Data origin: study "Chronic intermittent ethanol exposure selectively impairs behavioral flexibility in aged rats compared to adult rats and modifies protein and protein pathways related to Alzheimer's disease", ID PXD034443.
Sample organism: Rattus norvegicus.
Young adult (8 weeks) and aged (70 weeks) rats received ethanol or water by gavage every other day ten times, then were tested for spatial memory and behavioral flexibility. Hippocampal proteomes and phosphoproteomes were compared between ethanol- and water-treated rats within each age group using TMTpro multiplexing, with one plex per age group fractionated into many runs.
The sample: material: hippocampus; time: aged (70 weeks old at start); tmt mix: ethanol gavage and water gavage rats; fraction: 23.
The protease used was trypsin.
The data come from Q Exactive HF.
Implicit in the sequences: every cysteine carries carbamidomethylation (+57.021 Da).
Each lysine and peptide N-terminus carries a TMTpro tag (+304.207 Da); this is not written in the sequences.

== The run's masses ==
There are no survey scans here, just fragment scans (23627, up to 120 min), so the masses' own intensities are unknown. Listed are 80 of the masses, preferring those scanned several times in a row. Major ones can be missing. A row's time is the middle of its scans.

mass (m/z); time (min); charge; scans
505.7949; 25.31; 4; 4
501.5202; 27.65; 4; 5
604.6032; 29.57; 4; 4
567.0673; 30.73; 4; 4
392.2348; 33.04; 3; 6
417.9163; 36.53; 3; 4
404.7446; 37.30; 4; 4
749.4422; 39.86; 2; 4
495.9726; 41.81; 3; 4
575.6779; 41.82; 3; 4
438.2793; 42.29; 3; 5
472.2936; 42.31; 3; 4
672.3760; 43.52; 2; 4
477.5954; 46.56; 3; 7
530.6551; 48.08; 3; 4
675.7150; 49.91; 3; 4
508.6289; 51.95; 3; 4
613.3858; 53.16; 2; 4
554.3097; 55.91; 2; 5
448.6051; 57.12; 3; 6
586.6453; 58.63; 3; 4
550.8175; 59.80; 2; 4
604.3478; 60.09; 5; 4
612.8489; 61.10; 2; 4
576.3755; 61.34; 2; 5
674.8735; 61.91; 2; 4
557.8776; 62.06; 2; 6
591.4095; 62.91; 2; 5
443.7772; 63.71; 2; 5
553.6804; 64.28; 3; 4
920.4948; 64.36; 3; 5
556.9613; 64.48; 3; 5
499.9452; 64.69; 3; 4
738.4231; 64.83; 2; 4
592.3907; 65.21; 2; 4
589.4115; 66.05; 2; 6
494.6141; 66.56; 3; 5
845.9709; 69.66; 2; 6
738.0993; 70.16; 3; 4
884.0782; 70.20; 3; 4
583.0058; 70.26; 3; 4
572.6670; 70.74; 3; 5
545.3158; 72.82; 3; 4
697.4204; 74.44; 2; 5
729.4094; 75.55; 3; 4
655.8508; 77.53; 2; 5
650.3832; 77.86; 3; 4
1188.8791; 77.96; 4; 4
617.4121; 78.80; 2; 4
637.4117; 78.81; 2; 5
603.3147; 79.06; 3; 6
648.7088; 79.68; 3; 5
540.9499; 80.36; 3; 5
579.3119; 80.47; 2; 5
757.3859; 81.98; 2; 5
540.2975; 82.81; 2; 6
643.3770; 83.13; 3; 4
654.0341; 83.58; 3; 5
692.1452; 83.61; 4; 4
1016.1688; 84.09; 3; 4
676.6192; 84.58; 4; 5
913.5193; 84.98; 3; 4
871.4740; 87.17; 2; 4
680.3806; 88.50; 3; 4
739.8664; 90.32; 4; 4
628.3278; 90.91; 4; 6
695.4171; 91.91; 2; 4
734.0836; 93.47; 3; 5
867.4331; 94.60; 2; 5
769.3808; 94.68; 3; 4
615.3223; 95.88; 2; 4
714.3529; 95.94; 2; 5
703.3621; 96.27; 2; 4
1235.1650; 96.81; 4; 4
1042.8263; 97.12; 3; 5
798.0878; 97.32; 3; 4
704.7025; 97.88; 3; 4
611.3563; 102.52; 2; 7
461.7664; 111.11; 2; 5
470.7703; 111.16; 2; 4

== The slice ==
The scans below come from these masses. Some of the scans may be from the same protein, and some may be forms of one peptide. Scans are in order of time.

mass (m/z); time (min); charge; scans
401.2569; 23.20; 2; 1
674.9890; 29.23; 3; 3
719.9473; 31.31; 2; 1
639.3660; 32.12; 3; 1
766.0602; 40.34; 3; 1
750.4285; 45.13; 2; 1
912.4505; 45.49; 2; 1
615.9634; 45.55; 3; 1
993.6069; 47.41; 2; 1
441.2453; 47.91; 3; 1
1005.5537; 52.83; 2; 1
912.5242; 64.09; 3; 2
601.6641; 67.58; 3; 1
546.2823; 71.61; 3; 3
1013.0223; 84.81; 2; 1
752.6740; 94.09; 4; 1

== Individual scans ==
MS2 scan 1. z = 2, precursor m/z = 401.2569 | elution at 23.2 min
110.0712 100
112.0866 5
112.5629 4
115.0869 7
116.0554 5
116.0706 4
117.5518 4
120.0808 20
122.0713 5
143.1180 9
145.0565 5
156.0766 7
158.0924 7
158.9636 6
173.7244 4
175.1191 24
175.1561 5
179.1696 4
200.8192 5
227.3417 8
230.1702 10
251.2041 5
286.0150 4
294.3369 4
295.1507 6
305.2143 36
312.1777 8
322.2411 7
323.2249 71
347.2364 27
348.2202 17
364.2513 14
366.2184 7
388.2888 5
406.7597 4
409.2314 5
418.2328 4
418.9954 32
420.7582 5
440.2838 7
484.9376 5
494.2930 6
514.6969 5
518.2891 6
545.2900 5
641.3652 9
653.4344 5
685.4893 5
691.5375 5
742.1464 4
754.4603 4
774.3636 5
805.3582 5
Peak assignments: no assignments
Sequence: no peptide assigned

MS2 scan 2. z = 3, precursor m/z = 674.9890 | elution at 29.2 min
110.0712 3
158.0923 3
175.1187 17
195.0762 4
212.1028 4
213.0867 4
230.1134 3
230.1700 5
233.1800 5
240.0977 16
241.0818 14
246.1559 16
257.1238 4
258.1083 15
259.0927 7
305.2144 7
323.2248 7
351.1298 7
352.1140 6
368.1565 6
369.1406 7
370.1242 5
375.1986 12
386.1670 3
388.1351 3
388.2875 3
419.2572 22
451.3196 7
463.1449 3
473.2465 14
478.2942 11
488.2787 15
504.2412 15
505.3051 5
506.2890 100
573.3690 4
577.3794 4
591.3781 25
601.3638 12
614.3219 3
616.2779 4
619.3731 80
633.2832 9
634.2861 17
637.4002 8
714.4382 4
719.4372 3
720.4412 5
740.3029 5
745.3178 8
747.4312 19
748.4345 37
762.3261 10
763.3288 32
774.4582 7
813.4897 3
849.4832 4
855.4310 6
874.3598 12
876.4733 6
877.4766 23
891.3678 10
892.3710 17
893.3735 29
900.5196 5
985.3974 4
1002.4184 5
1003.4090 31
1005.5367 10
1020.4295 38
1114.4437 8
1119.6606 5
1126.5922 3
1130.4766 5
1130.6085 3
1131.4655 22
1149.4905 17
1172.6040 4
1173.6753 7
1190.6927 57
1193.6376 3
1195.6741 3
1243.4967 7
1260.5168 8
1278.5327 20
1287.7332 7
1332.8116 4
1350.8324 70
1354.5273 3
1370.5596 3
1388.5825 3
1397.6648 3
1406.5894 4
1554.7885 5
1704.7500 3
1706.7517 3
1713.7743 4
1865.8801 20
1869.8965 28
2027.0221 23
Peak assignments: y1 +R 175.1187 | y2 +A 246.1559 | y3 +E 375.1986 | y4 +E 504.2412 | y5 +E 633.2832 | y6 +E 762.3261 | y7 +E 891.3678 | b1 +N 419.2572 | b2 +S 506.2890 | b3 +L 619.3731 | b4 +Q 747.4312 | b5 +E 876.4733 | y1-NH3 158.0923 | b2-H2O 488.2787 | b3-H2O 601.3638 | a2 478.2942 | a3 591.3781 | a4 719.4372 | int. QEQ-H2O 368.1565 | int. EEE-H2O 370.1242 | int. QEQ 386.1670 | int. EEE 388.1351 | whole tag 305.2144
Sequence: NSLQEQQEEEEEAR
Estimated probability: 99%
Protein: Myosin-10 (Myh10, Q9JLT0)

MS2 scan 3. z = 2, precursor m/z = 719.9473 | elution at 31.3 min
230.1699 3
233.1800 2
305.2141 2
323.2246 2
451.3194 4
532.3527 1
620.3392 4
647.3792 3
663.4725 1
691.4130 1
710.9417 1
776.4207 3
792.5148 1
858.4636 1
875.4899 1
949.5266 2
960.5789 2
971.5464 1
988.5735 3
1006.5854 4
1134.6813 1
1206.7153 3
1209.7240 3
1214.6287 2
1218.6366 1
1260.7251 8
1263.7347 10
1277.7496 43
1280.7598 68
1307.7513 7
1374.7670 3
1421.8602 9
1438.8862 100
Peak assignments: y1 +K 451.3194 | y3 +VI 663.4725 | y4 +E 792.5148 | b2 +AR 532.3527 | b3 +D 647.3792 | b4 +E 776.4207 | b5 +V 875.4899 | b6 +I 988.5735 | b5-NH3 858.4636 | b6-NH3 971.5464 | a6 960.5789 | prec-H2O(2+) 710.9417 | prec 1438.8862 | whole tag 305.2141
Sequence: ARDEVIK
Estimated probability: 90%
Protein: Myosin-10 (Myh10, Q9JLT0)

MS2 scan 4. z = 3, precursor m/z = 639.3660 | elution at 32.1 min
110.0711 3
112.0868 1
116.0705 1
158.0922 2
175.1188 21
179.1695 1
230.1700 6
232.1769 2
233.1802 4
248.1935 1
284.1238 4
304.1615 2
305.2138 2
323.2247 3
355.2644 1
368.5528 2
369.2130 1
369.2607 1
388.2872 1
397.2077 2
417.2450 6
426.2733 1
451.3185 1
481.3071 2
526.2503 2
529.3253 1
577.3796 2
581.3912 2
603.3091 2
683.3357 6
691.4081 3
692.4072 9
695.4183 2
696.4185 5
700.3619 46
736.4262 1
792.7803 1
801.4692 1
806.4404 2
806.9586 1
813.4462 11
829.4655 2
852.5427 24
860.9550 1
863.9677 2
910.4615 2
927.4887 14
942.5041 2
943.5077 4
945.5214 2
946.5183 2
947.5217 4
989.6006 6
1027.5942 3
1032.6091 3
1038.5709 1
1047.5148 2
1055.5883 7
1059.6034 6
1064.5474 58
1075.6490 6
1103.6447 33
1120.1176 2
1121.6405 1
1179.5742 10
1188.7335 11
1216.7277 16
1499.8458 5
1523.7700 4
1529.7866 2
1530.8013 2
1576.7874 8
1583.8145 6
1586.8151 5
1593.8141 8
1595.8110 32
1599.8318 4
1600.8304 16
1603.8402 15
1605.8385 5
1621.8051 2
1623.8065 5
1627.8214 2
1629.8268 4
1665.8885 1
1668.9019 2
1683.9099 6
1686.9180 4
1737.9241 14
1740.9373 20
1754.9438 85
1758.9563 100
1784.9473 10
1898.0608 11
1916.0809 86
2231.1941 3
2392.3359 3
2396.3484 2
Peak assignments: y1 +R 175.1188 | y2 +E 304.1615 | y3 +L 417.2450 | y5 +GE 603.3091 | y6 +P 700.3619 | y7 +I 813.4462 | y8 +N 927.4887 | y9 +H 1064.5474 | y10 +D 1179.5742 | b1(2+) +K 369.2607 | b2 +D 852.5427 | b3 +H 989.6006 | b4 +N 1103.6447 | b5 +I 1216.7277 | b8 +PGE 1499.8458 | y1-NH3 158.0922 | y6-NH3 683.3357 | y8-NH3 910.4615 | y9-NH3 1047.5148 | a4 1075.6490 | a5 1188.7335 | prec 1916.0809 | int. PGE 284.1238 | int. IPGE 397.2077 | int. PGELE 526.2503 | imm. H 110.0711 | imm. R-NH3 112.0868 | whole tag 305.2138
Sequence: KDHNIPGELER
Estimated probability: 99%
Protein: Myosin-10 (Myh10, Q9JLT0)

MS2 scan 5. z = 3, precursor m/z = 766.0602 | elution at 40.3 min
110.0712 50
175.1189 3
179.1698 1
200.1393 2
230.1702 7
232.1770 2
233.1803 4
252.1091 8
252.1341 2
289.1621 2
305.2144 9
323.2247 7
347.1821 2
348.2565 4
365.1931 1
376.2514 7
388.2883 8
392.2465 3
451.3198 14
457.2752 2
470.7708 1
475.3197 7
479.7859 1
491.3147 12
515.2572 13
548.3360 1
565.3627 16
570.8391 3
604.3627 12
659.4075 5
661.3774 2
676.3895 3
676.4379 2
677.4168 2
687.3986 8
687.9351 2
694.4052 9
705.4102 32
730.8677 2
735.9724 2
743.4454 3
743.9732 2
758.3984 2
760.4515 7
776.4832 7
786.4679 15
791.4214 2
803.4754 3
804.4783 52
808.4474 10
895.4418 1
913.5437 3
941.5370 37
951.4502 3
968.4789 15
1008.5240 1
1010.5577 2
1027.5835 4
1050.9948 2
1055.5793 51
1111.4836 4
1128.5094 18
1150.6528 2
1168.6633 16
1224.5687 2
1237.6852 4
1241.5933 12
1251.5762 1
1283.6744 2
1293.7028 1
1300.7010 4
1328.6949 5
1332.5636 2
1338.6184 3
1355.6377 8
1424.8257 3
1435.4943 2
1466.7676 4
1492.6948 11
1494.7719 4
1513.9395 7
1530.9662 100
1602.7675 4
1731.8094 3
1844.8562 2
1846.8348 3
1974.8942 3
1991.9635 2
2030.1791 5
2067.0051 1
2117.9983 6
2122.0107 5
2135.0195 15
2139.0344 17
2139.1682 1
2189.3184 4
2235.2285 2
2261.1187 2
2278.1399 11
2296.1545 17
Peak assignments: y1 +K 451.3198 | y2 +N 565.3627 | y3 +E 694.4052 | y4 +N 808.4474 | y5 +C 968.4789 | y6 +C 1128.5094 | y7 +L 1241.5933 | y8 +N 1355.6377 | y9 +H 1492.6948 | b1 +A 376.2514 | b2 +V 475.3197 | b3 +E 604.3627 | b4 +T 705.4102 | b5 +V 804.4783 | b6 +H 941.5370 | b7 +N 1055.5793 | b8 +L 1168.6633 | b9 +C 1328.6949 | b11 +CN 1602.7675 | b12 +E 1731.8094 | y2-NH3 548.3360 | y3-H2O 676.3895 | y4-NH3 791.4214 | y5-NH3 951.4502 | y6-NH3 1111.4836 | y7-NH3 1224.5687 | y8-NH3 1338.6184 | b4-H2O 687.3986 | b5-H2O 786.4679 | b8-H2O 1150.6528 | a1 348.2565 | a4 677.4168 | a5 776.4832 | a6 913.5437 | a7 1027.5835 | a9 1300.7010 | prec 2296.1545 | int. HN 252.1091 | int. HNL 365.1931 | imm. H 110.0712 | whole tag 305.2144
Sequence: AVETVHNLCCNENK
Estimated probability: 99%
Protein: Negative elongation factor complex member C/D (Nelfcd, A0A8I6B5Y3)

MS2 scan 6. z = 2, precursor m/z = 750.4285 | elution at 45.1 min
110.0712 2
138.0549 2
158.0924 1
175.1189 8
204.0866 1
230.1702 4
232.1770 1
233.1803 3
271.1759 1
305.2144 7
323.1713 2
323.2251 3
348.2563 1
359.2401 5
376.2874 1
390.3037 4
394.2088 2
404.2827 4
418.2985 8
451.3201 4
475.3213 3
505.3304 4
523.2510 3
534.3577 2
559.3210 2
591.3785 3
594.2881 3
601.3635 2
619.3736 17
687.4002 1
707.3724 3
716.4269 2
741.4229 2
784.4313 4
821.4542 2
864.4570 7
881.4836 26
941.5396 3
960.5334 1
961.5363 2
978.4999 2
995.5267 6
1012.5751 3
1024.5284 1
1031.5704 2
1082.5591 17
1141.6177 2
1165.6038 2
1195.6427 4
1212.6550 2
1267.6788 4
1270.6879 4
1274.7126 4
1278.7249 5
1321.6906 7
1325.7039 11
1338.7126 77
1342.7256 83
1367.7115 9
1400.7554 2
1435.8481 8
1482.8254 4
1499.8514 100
Peak assignments: y1 +R 175.1189 | y3 +AI 359.2401 | y5 +AE 559.3210 | y7 +PQ 784.4313 | y8 +P 881.4836 | y9 +N 995.5267 | y10 +S 1082.5591 | b1 +L 418.2985 | b2 +S 505.3304 | b3 +N 619.3736 | b4 +P 716.4269 | b6 +PQ 941.5396 | b7 +A 1012.5751 | b8 +E 1141.6177 | b9 +A 1212.6550 | y1-NH3 158.0924 | y2-NH3 271.1759 | y8-NH3 864.4570 | y9-NH3 978.4999 | b3-H2O 601.3635 | a1 390.3037 | a3 591.3785 | prec-H2O(2+) 741.4229 | prec 1499.8514 | int. PPQ 323.1713 | int. PPQA 394.2088 | int. PPQAE 523.2510 | int. PPQAEA 594.2881 | whole tag 305.2144
Sequence: LSNPPQAEAIR
Estimated probability: 99%
Protein: N-lysine methyltransferase SMYD2 (Smyd2, Q7M6Z3)

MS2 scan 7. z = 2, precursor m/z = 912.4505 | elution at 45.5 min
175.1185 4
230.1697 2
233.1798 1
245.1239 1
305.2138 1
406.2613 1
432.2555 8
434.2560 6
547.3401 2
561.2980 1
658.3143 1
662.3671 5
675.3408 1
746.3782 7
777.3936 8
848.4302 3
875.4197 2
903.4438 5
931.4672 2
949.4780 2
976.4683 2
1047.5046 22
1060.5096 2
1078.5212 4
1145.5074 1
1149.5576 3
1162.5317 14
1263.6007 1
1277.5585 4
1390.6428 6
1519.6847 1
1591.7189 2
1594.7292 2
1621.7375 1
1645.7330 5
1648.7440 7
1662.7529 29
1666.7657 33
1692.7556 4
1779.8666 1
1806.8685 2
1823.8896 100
Peak assignments: y1 +R 175.1185 | y4 +GLS 432.2555 | y5 +E 561.2980 | y6 +N 675.3408 | y7 +A 746.3782 | y8 +E 875.4197 | y9 +T 976.4683 | y10 +A 1047.5046 | y11 +D 1162.5317 | y12 +D 1277.5585 | y13 +L 1390.6428 | b1 +E 434.2560 | b2 +L 547.3401 | b3 +D 662.3671 | b4 +D 777.3936 | b5 +A 848.4302 | b6 +T 949.4780 | b7 +E 1078.5212 | b8 +A 1149.5576 | b9 +N 1263.6007 | y2-NH3 245.1239 | y6-NH3 658.3143 | y11-NH3 1145.5074 | b6-H2O 931.4672 | b7-H2O 1060.5096 | a1 406.2613 | prec-H2O(2+) 903.4438 | prec 1823.8896 | whole tag 305.2138
Sequence: ELDDATEANEGLSR
Estimated probability: 99%
Protein: Myosin-10 (Myh10, Q9JLT0)

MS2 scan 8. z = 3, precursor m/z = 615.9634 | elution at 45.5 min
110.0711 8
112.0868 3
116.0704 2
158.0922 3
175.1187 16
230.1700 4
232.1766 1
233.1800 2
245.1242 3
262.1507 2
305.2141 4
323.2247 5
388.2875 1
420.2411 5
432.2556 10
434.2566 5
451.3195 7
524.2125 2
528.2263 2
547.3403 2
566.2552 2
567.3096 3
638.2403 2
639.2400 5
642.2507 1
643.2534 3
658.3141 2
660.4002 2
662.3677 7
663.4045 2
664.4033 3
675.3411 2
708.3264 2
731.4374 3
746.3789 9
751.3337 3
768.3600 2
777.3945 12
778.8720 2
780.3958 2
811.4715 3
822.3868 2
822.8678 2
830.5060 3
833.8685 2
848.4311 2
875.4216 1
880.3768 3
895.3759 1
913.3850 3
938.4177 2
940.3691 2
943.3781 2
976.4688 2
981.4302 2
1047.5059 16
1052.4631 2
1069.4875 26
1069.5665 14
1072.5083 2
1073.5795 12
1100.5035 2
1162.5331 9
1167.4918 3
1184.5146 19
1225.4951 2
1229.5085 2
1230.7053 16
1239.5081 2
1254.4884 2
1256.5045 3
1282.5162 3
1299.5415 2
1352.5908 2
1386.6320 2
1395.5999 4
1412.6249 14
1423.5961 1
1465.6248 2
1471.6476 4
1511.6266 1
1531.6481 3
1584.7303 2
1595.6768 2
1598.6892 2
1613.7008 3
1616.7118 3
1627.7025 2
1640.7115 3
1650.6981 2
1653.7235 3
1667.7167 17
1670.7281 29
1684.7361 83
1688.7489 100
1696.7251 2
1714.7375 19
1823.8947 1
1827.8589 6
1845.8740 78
Relative to scan 7, the neutral mass is about 21.98 Da heavier. Shared peaks include that scan's b2, b3, b4, b5, y1, y4, y6 and y7. Moved by the same mass: that scan's b7 to 1100.5035, y10 to 1069.4875, y11 to 1184.5146, y12 to 1299.5415, y13 to 1412.6249.
Peak assignments: y1 +R 175.1187 | y2 +S 262.1507 | y4 +GL 432.2556 | y6 +NE 675.3411 | y7 +A 746.3789 | y10 +ATE[+21.9819] 1069.4875 | y11 +D 1184.5146 | y12 +D 1299.5415 | y13 +L 1412.6249 | b1 +E 434.2566 | b2 +L 547.3403 | b3 +D 662.3677 | b4 +D 777.3945 | b5 +A 848.4311 | b7 +TE[+21.9819] 1100.5035 | b11 1471.6476 | b12 +L 1584.7303 | y1-NH3 158.0922 | y2-NH3 245.1242 | y6-NH3 658.3141 | y8-NH3 880.3768 | y9-NH3 981.4302 | y10-NH3 1052.4631 | y11-NH3 1167.4918 | y12-NH3 1282.5162 | y13-NH3 1395.5999 | a7 1072.5083 | prec 1845.8740 | imm. R-NH3 112.0868 | whole tag 305.2141
Sequence: ELDDATEANEGLSR and a sodium ion in place of a proton (+21.982 Da), position not fixed by the fragments
Estimated probability: 90%
Protein: Myosin-10 (Myh10, Q9JLT0)

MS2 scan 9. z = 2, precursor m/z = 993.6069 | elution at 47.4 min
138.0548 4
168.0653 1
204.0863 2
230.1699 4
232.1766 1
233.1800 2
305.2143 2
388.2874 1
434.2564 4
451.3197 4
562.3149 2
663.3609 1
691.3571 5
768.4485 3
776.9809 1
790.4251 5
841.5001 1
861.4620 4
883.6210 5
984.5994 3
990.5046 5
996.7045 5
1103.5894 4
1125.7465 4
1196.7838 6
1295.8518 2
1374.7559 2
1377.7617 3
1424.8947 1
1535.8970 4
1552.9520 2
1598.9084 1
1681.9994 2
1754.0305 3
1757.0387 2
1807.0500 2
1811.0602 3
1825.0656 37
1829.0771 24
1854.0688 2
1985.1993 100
Peak assignments: y1 +K 451.3197 | y2 +K 883.6210 | y3 +L 996.7045 | y4 +E 1125.7465 | y5 +A 1196.7838 | y6 +V 1295.8518 | y7 +E 1424.8947 | y8 +Q 1552.9520 | y8(2+) 776.9809 | b1 +E 434.2564 | b2 +Q 562.3149 | b3 +E 691.3571 | b4 +V 790.4251 | b5 +A 861.4620 | b6 +E 990.5046 | b7 +L 1103.5894 | b8 +K 1535.8970 | b8(2+) 768.4485 | a3 663.3609 | prec-H2O(2+) 984.5994 | whole tag 305.2143
Sequence: EQEVAELKK
Estimated probability: 99%
Protein: Myosin-10 (Myh10, Q9JLT0)

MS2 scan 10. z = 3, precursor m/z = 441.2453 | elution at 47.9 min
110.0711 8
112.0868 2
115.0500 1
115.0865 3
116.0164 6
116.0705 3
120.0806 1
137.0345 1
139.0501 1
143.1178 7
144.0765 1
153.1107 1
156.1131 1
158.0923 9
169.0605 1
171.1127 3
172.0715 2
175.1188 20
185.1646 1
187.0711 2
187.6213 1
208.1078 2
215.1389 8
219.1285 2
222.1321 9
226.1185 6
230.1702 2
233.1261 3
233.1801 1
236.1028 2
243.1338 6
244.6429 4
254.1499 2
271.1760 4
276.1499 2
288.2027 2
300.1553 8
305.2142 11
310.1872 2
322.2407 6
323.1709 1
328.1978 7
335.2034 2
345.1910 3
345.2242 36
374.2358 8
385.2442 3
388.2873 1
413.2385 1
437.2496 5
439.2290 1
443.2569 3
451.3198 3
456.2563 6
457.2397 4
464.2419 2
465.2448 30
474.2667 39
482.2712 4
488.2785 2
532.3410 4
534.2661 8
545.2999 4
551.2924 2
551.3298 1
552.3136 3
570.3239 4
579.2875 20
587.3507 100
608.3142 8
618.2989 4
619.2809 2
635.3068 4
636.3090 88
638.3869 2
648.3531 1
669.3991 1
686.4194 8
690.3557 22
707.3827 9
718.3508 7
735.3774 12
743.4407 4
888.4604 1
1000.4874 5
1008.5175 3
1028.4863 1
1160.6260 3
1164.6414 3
Peak assignments: y1 +R 175.1188 | y2 +I 288.2027 | y3 +G 345.2242 | y4 +E 474.2667 | y5 +L 587.3507 | y6 +V 686.4194 | y7 +G 743.4407 | b1 +C 465.2448 | b2 +N 579.2875 | b3 +G 636.3090 | b4 +V 735.3774 | y1-NH3 158.0923 | y2-NH3 271.1760 | y3-NH3 328.1978 | y4-H2O 456.2563 | y4-NH3 457.2397 | y5-NH3 570.3239 | y6-NH3 669.3991 | y6-NH3(2+) 335.2034 | b3-H2O 618.2989 | b3-NH3 619.2809 | b4-NH3 718.3508 | a1 437.2496 | a2 551.2924 | a3 608.3142 | a4 707.3827 | int. GI-CO 143.1178 | int. NG-CO 144.0765 | int. EG-H2O 169.0605 | int. GI 171.1127 | int. NG 172.0715 | int. EG 187.0711 | int. LE-CO 215.1389 | int. LE 243.1338 | int. LEG 300.1553 | int. LEGI 413.2385 | imm. R-NH3 112.0868 | whole tag 305.2142
Sequence: CNGVLEGIR
Estimated probability: 99%
Protein: Myosin-10 (Myh10, Q9JLT0) (or a close relative)

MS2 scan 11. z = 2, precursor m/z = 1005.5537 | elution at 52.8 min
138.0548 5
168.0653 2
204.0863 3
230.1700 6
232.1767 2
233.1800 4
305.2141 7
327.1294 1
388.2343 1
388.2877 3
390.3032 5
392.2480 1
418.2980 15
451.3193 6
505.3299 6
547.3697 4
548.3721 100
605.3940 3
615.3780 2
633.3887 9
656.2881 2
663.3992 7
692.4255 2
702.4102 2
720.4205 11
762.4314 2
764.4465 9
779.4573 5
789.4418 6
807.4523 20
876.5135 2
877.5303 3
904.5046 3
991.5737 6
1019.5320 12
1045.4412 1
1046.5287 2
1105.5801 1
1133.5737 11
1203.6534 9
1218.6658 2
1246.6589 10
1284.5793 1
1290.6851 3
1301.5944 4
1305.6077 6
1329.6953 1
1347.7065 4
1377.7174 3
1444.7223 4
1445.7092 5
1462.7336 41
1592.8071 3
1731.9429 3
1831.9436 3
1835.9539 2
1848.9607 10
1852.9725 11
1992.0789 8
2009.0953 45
Peak assignments: y1 +K 451.3193 | y2 +P 548.3721 | y3 +D 663.3992 | y4 +T 764.4465 | y5 +I 877.5303 | y6 +N 991.5737 | y8 +PD 1203.6534 | y9 +S 1290.6851 | y10 +S 1377.7174 | y12 +SQ 1592.8071 | b1 +L 418.2980 | b2 +S 505.3299 | b3 +Q 633.3887 | b4 +S 720.4205 | b5 +S 807.4523 | b6 +P 904.5046 | b7 +D 1019.5320 | b8 +N 1133.5737 | b9 +I 1246.6589 | b10 +T 1347.7065 | b11 +D 1462.7336 | b3-H2O 615.3780 | b4-H2O 702.4102 | b5-H2O 789.4418 | b10-H2O 1329.6953 | b11-H2O 1444.7223 | b11-NH3 1445.7092 | a1 390.3032 | a3 605.3940 | a4 692.4255 | a5 779.4573 | a6 876.5135 | a8 1105.5801 | a9 1218.6658 | int. PDN 327.1294 | int. PDNITD 656.2881 | whole tag 305.2141
Sequence: LSQSSPDNITDPK
Estimated probability: 99%
Protein: Calmodulin-regulated spectrin-associated protein 2 (Camsap2, D4AEC2)

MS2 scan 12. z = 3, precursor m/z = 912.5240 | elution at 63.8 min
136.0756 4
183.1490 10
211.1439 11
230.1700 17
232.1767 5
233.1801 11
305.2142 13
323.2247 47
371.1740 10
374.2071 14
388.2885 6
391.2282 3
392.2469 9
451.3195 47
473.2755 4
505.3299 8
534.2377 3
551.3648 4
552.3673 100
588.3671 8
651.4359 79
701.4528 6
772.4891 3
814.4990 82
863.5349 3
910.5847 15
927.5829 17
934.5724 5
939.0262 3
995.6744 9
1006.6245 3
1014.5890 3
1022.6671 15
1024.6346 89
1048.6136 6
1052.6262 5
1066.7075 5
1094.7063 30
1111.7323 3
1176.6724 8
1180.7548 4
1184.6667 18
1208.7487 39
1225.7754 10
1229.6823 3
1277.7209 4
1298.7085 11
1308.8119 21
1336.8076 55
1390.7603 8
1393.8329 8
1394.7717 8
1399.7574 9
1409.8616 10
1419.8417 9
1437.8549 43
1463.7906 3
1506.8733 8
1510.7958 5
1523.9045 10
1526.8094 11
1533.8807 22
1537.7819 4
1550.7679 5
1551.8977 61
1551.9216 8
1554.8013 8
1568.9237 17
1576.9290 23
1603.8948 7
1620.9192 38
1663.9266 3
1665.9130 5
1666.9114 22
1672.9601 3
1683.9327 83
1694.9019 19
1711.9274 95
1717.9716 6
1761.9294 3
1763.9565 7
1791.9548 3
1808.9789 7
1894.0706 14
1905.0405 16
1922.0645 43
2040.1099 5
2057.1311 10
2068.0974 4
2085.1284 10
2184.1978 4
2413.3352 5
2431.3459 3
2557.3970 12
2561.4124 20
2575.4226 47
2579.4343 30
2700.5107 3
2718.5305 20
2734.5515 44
Peak assignments: no assignments
Sequence: no peptide assigned

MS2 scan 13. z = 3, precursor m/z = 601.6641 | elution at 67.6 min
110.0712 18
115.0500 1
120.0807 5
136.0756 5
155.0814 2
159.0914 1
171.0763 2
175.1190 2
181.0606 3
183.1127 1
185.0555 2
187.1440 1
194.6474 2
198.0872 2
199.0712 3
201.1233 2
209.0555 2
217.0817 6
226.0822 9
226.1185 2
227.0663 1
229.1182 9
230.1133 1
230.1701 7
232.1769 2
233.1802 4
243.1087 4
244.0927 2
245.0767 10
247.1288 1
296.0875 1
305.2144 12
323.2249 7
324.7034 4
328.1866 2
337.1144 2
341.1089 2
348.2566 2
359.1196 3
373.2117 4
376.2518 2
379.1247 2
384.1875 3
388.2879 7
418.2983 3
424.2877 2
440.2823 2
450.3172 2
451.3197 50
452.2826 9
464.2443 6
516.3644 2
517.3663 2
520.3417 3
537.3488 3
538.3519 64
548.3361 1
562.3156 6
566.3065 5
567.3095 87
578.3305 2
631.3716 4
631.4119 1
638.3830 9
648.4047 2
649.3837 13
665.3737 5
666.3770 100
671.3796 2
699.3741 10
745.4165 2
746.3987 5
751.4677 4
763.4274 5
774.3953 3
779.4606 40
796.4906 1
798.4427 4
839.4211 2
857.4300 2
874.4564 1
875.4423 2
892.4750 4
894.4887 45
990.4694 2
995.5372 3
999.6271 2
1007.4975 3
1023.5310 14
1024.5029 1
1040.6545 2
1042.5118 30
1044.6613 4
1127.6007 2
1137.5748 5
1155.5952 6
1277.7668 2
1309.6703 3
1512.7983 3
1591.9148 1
Peak assignments: y1 +K 451.3197 | y2 +S 538.3519 | b1 +F 452.2826 | b2 +D 567.3095 | b3 +V 666.3770 | b4 +L 779.4606 | b5 +D 894.4887 | b6 +E 1023.5310 | b7 +N 1137.5748 | y2-H2O 520.3417 | y3-H2O 648.4047 | y3-NH3 649.3837 | y3-H2O(2+) 324.7034 | y4-NH3 763.4274 | y5-NH3 892.4750 | y6-NH3 1007.4975 | a1 424.2877 | a3 638.3830 | a4 751.4677 | a6 995.5372 | int. LD-CO 201.1233 | int. DE-CO 217.0817 | int. EN-H2O 226.0822 | int. DE-H2O 227.0663 | int. LD 229.1182 | int. NQ 243.1087 | int. EN 244.0927 | int. DE 245.0767 | int. DVL 328.1866 | int. DEN-H2O 341.1089 | int. DEN 359.1196 | imm. F 120.0807 | whole tag 305.2144
Sequence: FDVLDENQSK
Estimated probability: 99%
Protein: TNF receptor associated factor 7 (Traf7, A0A8I6AMJ5)

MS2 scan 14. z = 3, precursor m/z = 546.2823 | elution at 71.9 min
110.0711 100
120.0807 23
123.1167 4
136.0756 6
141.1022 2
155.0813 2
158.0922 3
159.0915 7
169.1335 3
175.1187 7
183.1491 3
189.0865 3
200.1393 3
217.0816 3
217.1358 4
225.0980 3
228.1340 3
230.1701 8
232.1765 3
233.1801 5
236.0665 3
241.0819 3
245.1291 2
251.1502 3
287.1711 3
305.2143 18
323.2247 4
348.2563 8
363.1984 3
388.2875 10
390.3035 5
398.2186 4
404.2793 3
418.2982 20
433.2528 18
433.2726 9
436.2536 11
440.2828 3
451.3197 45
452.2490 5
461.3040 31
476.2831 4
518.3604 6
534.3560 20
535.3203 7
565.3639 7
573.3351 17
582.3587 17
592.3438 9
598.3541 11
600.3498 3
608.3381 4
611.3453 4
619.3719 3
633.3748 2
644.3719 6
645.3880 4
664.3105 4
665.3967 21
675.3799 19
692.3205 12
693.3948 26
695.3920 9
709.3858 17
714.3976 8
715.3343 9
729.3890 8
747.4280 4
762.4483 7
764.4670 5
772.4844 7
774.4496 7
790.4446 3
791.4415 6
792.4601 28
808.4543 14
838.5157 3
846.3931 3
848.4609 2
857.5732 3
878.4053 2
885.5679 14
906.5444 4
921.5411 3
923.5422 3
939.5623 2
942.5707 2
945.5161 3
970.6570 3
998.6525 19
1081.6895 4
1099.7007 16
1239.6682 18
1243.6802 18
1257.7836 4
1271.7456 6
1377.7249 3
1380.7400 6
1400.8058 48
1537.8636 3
Peak assignments: no assignments
Sequence: no reliable match

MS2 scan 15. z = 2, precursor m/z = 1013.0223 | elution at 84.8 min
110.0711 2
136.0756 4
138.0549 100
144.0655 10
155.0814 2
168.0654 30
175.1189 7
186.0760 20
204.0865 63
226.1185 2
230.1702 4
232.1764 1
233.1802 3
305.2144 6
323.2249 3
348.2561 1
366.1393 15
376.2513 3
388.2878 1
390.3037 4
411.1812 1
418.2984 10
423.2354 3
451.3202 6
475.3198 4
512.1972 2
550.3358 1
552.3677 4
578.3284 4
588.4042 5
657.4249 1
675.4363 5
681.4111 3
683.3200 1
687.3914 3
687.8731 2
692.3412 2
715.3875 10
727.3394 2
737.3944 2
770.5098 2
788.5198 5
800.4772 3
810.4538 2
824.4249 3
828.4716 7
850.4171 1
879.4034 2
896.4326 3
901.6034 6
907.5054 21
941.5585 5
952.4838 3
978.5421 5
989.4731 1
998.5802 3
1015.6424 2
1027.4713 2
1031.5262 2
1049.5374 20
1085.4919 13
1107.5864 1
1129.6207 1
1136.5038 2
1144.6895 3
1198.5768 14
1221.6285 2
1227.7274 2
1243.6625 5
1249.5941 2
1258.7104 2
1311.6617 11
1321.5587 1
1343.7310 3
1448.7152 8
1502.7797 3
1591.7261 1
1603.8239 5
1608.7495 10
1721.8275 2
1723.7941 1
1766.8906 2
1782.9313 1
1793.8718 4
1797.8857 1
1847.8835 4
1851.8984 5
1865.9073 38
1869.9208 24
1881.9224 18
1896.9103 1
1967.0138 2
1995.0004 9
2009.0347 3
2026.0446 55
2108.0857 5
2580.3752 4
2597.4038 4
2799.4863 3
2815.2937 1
Peak assignments: y1 +R 175.1189 | y3 +FT 423.2354 | y5 +ME 683.3200 | y7 +NV 896.4326 | y8 +M 1027.4713 | b1 +L 418.2984 | b2 +C 578.3284 | b3 +H 715.3875 | b4 +L 828.4716 | b5 +L 941.5585 | b6 +G 998.5802 | b7 +M 1129.6207 | b8 +N 1243.6625 | b10(2+) +VM 737.3944 | y7-NH3 879.4034 | a1 390.3037 | a2 550.3358 | a3 687.3914 | a4 800.4772 | imm. H 110.0711 | whole tag 305.2144
Sequence: LCHLLGMNVMEFTR
Estimated probability: 90%
Protein: Myosin-10 (Myh10, Q9JLT0)

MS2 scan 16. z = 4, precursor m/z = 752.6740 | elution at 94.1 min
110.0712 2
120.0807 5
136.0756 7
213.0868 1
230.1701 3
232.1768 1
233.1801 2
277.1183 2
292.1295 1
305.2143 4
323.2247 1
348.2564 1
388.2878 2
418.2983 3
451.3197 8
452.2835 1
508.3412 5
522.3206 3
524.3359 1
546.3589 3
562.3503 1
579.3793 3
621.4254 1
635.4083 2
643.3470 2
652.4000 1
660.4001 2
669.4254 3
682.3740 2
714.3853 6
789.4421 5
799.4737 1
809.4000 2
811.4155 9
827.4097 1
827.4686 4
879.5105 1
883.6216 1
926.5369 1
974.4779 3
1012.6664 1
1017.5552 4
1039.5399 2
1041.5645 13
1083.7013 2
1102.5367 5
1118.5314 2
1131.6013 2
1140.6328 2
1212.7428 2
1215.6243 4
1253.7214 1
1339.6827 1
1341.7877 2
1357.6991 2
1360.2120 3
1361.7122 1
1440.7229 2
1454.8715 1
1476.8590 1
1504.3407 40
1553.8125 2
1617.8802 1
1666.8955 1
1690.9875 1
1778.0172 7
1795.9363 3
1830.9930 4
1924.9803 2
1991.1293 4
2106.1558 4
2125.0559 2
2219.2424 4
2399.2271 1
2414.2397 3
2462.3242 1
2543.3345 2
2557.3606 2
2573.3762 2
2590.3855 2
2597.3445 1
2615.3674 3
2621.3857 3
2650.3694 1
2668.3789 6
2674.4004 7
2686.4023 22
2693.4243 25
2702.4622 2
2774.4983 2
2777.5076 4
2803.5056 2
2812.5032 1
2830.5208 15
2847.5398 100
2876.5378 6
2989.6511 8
Peak assignments: no assignments
Sequence: unidentified

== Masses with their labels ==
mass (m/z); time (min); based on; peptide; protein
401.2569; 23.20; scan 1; unknown; -
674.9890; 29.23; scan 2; NSLQEQQEEEEEAR; Myh10
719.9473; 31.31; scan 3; ARDEVIK; Myh10
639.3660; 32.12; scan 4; KDHNIPGELER; Myh10
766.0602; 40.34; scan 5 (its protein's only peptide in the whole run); AVETVHNLCCNENK; Nelfcd (rests on one peptide)
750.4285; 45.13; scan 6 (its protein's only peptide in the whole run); LSNPPQAEAIR; Smyd2 (rests on one peptide)
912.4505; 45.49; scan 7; ELDDATEANEGLSR; Myh10
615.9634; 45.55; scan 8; ELDDATEANEGLSR plus a sodium ion in place of a proton (+21.982 Da), site not determined; Myh10
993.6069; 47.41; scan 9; EQEVAELKK; Myh10
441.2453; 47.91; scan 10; CNGVLEGIR; Myh10 (or a close relative)
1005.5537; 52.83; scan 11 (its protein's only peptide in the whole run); LSQSSPDNITDPK; Camsap2 (rests on one peptide)
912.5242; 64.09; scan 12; unknown; -
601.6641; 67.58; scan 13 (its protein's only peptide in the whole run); FDVLDENQSK; Traf7 (rests on one peptide)
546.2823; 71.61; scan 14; unknown; -
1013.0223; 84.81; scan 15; LCHLLGMNVMEFTR; Myh10
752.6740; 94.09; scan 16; unknown; -

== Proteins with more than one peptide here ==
- Scans 2, 3, 4, 7, 8, 9, 10 and 15: 7 peptides of Myosin-10 (Myh10, Q9JLT0). These scans cover residues 206-216, 381-394, 701-709, 1173-1181, 1346-1359, 1639-1645 and 1906-1919 of its 1976 residues. 1 of the peptides could also come from a close relative.